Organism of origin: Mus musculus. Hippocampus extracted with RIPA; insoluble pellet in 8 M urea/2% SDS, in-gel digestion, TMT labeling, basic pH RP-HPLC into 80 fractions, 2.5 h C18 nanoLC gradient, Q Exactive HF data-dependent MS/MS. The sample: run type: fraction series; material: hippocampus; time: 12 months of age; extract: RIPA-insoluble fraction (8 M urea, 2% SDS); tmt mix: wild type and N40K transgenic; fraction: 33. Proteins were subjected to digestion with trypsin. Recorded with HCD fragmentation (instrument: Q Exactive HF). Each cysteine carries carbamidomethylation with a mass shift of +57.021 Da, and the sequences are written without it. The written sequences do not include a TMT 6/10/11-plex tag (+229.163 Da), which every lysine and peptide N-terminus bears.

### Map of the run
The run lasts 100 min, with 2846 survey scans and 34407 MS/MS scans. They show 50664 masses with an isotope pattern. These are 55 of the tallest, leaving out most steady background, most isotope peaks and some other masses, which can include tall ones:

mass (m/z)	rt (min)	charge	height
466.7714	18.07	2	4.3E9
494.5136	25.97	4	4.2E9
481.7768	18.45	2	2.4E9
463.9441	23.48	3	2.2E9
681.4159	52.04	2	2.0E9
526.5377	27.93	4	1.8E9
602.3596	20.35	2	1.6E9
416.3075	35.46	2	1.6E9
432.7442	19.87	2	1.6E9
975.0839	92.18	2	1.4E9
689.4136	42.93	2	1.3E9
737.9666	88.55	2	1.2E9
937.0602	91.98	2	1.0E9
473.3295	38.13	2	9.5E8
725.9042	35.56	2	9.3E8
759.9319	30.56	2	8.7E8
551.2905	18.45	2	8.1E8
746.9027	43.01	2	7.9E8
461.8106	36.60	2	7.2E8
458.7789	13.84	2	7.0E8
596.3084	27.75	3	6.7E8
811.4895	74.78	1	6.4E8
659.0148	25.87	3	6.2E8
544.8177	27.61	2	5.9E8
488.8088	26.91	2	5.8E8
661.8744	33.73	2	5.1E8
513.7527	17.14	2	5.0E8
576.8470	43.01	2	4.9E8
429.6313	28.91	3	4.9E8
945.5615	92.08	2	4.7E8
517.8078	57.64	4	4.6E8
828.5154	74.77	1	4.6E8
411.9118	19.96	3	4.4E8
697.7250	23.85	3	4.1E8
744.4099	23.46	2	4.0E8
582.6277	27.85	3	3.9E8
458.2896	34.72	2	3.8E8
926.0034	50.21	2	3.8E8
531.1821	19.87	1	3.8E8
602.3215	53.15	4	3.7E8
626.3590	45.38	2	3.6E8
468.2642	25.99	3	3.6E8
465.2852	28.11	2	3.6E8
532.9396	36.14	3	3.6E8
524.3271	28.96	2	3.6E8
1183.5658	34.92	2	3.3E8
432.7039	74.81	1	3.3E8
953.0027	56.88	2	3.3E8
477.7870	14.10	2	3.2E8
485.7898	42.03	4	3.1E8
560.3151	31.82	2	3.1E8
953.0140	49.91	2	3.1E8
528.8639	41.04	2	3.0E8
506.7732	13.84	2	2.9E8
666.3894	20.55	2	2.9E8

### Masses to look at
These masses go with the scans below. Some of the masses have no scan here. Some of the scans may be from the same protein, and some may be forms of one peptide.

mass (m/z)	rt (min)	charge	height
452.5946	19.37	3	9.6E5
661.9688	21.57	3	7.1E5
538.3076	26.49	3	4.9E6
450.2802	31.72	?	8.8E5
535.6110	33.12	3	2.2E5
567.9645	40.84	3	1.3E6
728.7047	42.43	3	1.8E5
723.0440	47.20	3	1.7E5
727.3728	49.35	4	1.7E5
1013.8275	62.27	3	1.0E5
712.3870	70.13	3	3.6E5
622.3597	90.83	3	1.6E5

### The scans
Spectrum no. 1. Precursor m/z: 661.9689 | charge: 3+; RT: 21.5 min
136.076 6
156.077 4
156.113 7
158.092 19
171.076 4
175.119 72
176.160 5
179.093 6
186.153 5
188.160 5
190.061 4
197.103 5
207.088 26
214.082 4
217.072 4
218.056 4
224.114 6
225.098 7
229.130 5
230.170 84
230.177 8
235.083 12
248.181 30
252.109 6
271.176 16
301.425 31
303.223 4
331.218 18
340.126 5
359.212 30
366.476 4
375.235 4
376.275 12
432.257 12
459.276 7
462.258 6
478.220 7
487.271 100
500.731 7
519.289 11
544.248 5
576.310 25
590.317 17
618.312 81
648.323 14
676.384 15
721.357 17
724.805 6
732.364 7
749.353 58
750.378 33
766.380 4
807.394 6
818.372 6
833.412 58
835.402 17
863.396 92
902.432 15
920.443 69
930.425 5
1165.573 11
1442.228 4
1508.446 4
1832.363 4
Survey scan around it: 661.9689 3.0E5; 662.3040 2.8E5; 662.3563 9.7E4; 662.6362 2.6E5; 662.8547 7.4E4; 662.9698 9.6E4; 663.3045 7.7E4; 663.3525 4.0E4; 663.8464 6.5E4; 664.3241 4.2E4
Sequence: EQMMNHSM[Oxidation]SSGSGSLR (confident)
From: Disks large homolog 2 (Dlg2, Q91XM9)
Ions assigned: 487.271 b2, 863.396 b5, 230.170 intact tag, 618.312 b3, 175.119 y1, 920.443 y10-CH4SO, 749.353 b4, 833.412 y9-CH4SO, 750.378 y8, 359.212 b1, 207.088 internal-HS-H2O, 576.310 y6, 158.092 y1-NH3, 331.218 a1, 835.402 a5, 590.317 a3, 721.357 a4, 271.176 y2-NH3, 432.257 y4, 519.289 y5, 732.364 y8-H2O, 225.098 internal-HS, 500.731 b6++, 459.276 a2, 252.109 internal-NH, 224.114 internal-NH-CO, 197.103 internal-HS-CO, 544.248 b7++, 375.235 y3

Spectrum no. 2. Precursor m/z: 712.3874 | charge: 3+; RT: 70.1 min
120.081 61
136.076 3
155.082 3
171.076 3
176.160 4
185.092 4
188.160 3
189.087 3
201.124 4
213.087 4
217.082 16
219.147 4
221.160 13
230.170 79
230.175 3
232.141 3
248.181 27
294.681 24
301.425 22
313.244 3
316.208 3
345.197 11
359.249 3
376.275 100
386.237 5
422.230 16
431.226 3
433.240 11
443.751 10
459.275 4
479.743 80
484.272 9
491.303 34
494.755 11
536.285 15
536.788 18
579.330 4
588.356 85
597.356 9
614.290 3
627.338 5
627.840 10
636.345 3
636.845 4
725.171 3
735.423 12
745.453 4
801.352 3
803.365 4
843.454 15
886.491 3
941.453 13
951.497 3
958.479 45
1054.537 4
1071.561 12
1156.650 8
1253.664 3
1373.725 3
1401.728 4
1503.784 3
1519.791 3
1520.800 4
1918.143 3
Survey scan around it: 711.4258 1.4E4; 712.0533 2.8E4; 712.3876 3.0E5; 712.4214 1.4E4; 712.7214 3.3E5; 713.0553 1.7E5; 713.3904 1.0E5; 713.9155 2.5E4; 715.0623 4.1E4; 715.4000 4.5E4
Sequence: DRINDDLISEFPDK (confident)
From: Disks large homolog 2 (Dlg2, Q91XM9)
Ions assigned: 376.275 y1, 588.356 y3, 479.743 b6++, 230.170 intact tag, 120.081 immonium F, 958.479 b6, 491.303 y2, 294.681 y3++, 536.788 b7++ isotope, 422.230 b5++, 217.082 internal-SE, 843.454 b5, 536.285 b7++, 941.453 b6-NH3, 1071.561 b7, 735.423 y4, 345.197 b1, 484.272 b2-NH3, 597.356 b3-NH3, 627.338 b9-H2O++, 185.092 internal-PD-CO, 213.087 internal-PD, 201.124 internal-IS, 636.845 b9++ isotope, 1054.537 b7-NH3, 636.345 b9++, 951.497 y6, 359.249 y1-NH3, 1253.664 b9-H2O, 189.087 internal-SE-CO

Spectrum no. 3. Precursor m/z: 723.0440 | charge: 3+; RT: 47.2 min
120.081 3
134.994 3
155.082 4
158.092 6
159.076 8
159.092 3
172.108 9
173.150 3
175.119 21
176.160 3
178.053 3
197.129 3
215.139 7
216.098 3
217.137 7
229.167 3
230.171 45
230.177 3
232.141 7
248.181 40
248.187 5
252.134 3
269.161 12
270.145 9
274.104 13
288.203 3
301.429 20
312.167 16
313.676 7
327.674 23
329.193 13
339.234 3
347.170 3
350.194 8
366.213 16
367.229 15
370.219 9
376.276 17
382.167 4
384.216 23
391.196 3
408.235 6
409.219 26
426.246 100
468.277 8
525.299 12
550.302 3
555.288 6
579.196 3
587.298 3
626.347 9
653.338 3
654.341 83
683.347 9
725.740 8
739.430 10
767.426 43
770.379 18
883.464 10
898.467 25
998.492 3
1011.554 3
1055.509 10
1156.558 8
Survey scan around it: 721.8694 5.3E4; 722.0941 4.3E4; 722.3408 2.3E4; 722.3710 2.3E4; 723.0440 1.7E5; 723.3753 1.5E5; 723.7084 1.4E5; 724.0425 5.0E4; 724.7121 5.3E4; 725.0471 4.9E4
Sequence: HTGEIMLTGDLSQEPPGR (confident)
From: Protocadherin-8 (Pcdh8, Q7TSK3)
Ions assigned: 426.246 y4, 654.341 b4, 230.171 intact tag, 767.426 b5, 409.219 y4-NH3, 898.467 b6, 384.216 b5++, 327.674 b4++, 175.119 y1, 770.379 y7, 312.167 y3-NH3, 367.229 b1, 329.193 y3, 274.104 internal-TGD, 525.299 b3, 1055.509 y10, 739.430 a5, 883.464 y8, 626.347 a4, 683.347 y6, 159.076 internal-TG, 468.277 b2, 1156.558 y11, 232.141 y2, 215.139 internal-LT, 555.288 y5, 408.235 y4-H2O, 158.092 y1-NH3, 155.082 internal-PG, 1011.554 b7, 339.234 a1, 216.098 internal-SQ, 998.492 y9, 197.129 internal-LT-H2O, 252.134 internal-PPG

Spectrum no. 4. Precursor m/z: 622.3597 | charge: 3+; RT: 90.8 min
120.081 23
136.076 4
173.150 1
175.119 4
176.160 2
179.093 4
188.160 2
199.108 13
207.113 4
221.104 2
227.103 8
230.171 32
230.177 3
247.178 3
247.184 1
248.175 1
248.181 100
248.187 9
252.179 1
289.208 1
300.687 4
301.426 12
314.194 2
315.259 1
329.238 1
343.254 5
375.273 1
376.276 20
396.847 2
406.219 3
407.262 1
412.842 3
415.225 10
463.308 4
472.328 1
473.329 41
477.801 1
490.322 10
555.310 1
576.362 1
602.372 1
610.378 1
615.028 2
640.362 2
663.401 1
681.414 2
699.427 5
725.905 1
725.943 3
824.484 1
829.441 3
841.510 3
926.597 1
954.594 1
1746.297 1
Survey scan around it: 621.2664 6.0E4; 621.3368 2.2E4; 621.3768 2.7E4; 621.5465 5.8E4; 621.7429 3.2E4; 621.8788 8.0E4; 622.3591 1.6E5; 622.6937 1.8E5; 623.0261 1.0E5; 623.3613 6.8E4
Sequence: LFHSDLIEAFSK (confident)
From: Fatty acid 2-hydroxylase (Fa2h, Q5MPP0)
Ions assigned: 230.171 intact tag, 120.081 immonium F, 376.276 y1, 415.225 b5++, 490.322 b2, 343.254 b1, 463.308 y2, 406.219 b5-H2O++, 829.441 b5, 314.194 b3++, 681.414 y4, 610.378 y3, 315.259 a1, 663.401 y4-H2O

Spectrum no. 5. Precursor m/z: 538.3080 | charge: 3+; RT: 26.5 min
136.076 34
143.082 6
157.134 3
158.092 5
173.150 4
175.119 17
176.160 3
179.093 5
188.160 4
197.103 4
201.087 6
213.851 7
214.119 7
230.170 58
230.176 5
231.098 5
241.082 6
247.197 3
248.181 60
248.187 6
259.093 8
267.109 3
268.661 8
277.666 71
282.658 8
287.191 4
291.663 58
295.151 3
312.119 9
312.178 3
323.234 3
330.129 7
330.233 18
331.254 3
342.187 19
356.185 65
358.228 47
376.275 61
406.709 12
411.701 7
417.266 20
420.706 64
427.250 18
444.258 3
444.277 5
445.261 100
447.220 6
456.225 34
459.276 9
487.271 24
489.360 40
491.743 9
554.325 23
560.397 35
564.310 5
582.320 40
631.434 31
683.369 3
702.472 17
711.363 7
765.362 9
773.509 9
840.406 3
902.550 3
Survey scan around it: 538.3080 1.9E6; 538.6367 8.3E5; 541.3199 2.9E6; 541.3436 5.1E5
Sequence: GASHEQ[Deamidated]AAAALK (confident)
From: Disks large homolog 2 (Dlg2, Q91XM9)
Ions assigned: 445.261 b3, 356.185 b5++, 420.706 b6++, 376.275 y1, 291.663 b4++, 230.170 intact tag, 358.228 b2, 582.320 b4, 489.360 y2, 560.397 y3, 456.225 b7++, 631.434 y4, 554.325 a4, 417.266 a3, 330.233 a2, 427.250 b3-H2O, 702.472 y5, 491.743 b8++, 773.509 y6, 312.119 internal-EQ[Deamidated]A-H2O, 282.658 b4-H2O++, 259.093 internal-EQ[Deamidated], 330.129 internal-EQ[Deamidated]A, 411.701 b6-H2O++, 711.363 b5, 214.119 internal-AAA, 143.082 internal-AA, 447.220 b7-H2O++, 201.087 internal-Q[Deamidated]A, 241.082 internal-EQ[Deamidated]-H2O, 564.310 b4-H2O, 231.098 internal-EQ[Deamidated]-CO, 287.191 b1, 840.406 b6, 267.109 internal-HE, 902.550 y7, 683.369 a5

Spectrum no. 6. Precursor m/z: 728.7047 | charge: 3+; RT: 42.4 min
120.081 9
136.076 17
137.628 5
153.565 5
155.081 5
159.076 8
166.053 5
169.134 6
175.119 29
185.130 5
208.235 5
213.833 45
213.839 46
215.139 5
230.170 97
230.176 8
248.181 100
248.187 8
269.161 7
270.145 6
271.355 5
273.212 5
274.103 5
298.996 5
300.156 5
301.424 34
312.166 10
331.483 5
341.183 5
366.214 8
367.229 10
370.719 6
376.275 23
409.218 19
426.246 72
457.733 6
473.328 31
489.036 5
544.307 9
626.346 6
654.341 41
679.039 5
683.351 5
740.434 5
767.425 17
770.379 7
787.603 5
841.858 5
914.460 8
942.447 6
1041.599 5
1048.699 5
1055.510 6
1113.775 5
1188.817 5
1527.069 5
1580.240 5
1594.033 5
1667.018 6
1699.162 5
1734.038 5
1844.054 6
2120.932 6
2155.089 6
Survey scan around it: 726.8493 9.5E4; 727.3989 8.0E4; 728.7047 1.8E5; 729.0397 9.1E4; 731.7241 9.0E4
Sequence: HTGEIM[Oxidation]LTGDLSQEPPGR with an M+1 precursor (confident)
From: Protocadherin-8 (Pcdh8, Q7TSK3)
Ions assigned: 230.170 intact tag, 426.246 y4, 654.341 b4, 175.119 y1, 409.218 y4-NH3, 767.425 b5, 312.166 y3-NH3, 367.229 b1, 914.460 b6, 770.379 y7, 1055.510 y10, 626.346 a4, 457.733 b6++, 274.103 internal-TGD, 683.351 y6, 300.156 internal-GEI

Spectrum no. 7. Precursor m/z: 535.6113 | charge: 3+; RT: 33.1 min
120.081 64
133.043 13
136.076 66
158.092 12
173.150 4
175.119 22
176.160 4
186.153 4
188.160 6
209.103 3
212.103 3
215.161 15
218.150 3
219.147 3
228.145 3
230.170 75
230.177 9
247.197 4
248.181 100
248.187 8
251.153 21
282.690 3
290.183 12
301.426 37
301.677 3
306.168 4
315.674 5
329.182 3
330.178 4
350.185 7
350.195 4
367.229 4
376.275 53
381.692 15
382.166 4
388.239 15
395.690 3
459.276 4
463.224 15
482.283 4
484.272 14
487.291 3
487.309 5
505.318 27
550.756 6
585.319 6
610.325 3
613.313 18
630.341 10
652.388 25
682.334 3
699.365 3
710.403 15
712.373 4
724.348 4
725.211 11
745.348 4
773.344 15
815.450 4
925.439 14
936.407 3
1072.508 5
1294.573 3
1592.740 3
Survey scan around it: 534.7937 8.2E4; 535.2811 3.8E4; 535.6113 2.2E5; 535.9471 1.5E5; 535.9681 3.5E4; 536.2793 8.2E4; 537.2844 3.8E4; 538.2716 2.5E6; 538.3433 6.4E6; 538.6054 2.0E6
Sequence: RDECYFEK (confident)
From: Stonin-1 (Ston1, Q8CDJ8)
Ions assigned: 230.170 intact tag, 136.076 immonium Y, 120.081 immonium F, 376.275 y1, 505.318 y2, 652.388 y3, 251.153 b2++, 613.313 b3-NH3, 773.344 b4-NH3, 484.272 b2-NH3, 133.043 immonium C(cam), 630.341 b3, 550.756 b6++, 487.309 y2-H2O, 315.674 b3++, 815.450 y4, 395.690 b4++, 936.407 b5-NH3

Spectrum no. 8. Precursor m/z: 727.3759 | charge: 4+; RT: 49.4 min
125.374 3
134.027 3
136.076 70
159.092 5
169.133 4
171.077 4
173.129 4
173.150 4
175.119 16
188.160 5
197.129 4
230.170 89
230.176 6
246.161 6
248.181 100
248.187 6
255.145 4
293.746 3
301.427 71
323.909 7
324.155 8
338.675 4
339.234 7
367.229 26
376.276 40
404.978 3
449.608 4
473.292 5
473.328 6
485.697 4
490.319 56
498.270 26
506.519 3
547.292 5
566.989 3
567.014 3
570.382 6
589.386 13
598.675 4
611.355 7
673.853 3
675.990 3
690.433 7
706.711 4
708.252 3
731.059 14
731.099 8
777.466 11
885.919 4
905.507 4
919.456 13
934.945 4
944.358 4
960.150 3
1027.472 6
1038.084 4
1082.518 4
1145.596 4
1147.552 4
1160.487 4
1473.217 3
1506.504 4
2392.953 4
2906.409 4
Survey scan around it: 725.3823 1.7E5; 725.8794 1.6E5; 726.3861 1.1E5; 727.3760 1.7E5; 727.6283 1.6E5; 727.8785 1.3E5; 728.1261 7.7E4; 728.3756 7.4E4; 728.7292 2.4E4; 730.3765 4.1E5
Sequence: HMLGEDDYTRPPEPVYSTVNK (confident)
From: Disks large homolog 2 (Dlg2, Q91XM9)
Ions assigned: 230.170 intact tag, 136.076 immonium Y, 490.319 y2, 376.276 y1, 498.270 b2, 367.229 b1, 589.386 y3, 777.466 y5, 324.155 internal-PPE, 690.433 y4, 611.355 b3, 339.234 a1, 1027.472 b7, 473.292 y2-NH3, 885.919 b13++

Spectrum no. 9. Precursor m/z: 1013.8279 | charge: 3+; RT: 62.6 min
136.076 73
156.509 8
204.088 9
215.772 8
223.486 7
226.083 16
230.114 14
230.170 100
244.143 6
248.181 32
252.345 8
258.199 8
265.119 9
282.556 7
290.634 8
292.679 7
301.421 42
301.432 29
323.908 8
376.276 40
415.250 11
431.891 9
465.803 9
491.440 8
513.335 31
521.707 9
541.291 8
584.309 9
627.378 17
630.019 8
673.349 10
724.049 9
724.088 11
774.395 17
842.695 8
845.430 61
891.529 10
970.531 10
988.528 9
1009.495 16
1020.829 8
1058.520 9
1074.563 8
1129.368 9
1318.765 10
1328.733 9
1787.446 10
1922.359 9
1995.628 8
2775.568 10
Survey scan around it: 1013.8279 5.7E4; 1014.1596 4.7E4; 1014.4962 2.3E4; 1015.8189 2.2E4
Sequence: NAGSNTAYTQNYTEEVEYFNHK with an M+1 precursor (probable)
From: Arrestin domain-containing protein 3 (Arrdc3, Q7TPQ9)
Ions assigned: 230.170 intact tag, 136.076 immonium Y, 845.430 b7, 376.276 y1, 513.335 y2, 627.378 y3, 774.395 b6, 415.250 b2, 673.349 b5, 541.291 b4-H2O

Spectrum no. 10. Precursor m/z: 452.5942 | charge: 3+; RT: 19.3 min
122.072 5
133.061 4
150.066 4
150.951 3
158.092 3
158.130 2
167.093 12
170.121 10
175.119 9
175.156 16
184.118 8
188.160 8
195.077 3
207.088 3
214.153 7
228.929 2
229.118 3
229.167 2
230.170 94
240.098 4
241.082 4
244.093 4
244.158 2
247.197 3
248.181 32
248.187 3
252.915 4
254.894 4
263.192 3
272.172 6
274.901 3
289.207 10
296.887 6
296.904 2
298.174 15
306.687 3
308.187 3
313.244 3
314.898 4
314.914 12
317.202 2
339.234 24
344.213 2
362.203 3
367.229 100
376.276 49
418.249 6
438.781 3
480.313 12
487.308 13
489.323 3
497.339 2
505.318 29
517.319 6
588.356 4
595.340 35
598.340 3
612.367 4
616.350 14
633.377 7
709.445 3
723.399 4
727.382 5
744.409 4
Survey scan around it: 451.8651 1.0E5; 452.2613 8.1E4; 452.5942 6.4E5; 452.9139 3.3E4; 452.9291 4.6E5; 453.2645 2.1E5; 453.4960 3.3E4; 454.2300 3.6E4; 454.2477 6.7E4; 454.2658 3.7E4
Sequence: HLENEQK (likely); HLENQEK (unlikely)
The peaks leave doubt about the order of one residue pair.
From: Nitric oxide synthase 3 (Nos3, P70313), if the peptide is right
Ions assigned (best match): 367.229 b1, 230.170 intact tag, 376.276 y1, 339.234 a1, 616.350 y3-NH3, 487.308 y2-NH3, 480.313 b2, 184.118 b1++, 633.377 y3, 723.399 b4, 308.187 y3-H2O++, 362.203 b4++, 244.158 y2-NH3++

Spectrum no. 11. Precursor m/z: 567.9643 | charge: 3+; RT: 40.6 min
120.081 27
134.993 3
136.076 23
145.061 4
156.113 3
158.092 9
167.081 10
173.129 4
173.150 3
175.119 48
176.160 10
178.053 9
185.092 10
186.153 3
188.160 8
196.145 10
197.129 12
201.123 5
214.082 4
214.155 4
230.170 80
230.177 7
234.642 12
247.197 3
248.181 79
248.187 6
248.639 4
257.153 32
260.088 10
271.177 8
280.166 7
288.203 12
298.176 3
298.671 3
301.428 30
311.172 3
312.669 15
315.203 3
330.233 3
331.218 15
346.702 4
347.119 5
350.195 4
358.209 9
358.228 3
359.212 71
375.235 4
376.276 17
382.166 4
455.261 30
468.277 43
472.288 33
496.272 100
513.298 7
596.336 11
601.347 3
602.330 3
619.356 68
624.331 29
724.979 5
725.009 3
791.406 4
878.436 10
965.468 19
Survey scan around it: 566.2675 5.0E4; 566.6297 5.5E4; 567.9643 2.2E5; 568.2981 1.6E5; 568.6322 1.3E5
Sequence: EHQISSGDFPSLR (confident)
From: EH domain-containing protein 1 (Ehd1, Q9WVK4)
Ions assigned: 496.272 b2, 230.170 intact tag, 359.212 b1, 619.356 y5, 175.119 y1, 468.277 a2, 472.288 y4, 455.261 y4-NH3, 624.331 b3, 120.081 immonium F, 965.468 y9, 331.218 a1, 312.669 b3++, 288.203 y2, 596.336 a3, 185.092 internal-PS, 167.081 internal-PS-H2O, 878.436 y8, 260.088 internal-SGD, 358.209 y3-NH3, 158.092 y1-NH3, 271.177 y2-NH3, 280.166 internal-PSL-H2O, 201.123 internal-IS, 347.119 internal-SSGD, 791.406 y7, 375.235 y3, 248.639 b2++, 145.061 internal-SG, 173.129 internal-IS-CO, 298.176 internal-PSL, 601.347 y5-H2O, 602.330 y5-NH3

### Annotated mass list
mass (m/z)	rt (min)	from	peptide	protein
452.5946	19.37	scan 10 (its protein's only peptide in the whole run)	HLENEQK (uncertain)	Nos3, if the peptide is right (rests on one peptide)
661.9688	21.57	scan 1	EQMMNHSM[Oxidation]SSGSGSLR	Dlg2
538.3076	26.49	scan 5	GASHEQ[Deamidated]AAAALK	Dlg2
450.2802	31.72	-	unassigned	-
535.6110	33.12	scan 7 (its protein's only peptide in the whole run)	RDECYFEK	Ston1 (rests on one peptide)
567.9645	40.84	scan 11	EHQISSGDFPSLR	Ehd1
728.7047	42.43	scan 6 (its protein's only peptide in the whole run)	HTGEIM[Oxidation]LTGDLSQEPPGR with an M+1 precursor	Pcdh8 (rests on one peptide)
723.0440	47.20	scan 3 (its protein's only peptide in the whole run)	HTGEIMLTGDLSQEPPGR	Pcdh8 (rests on one peptide)
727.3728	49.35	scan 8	HMLGEDDYTRPPEPVYSTVNK	Dlg2
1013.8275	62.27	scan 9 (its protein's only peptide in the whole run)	NAGSNTAYTQNYTEEVEYFNHK with an M+1 precursor	Arrdc3 (rests on one peptide)
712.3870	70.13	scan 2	DRINDDLISEFPDK	Dlg2
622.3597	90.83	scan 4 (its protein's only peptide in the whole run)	LFHSDLIEAFSK	Fa2h (rests on one peptide)

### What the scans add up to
- Scans 1, 2, 5 and 8: 4 peptides of Disks large homolog 2 (Dlg2, Q91XM9). These scans cover residues 333-353, 477-488, 517-532 and 673-686 of its 852 residues.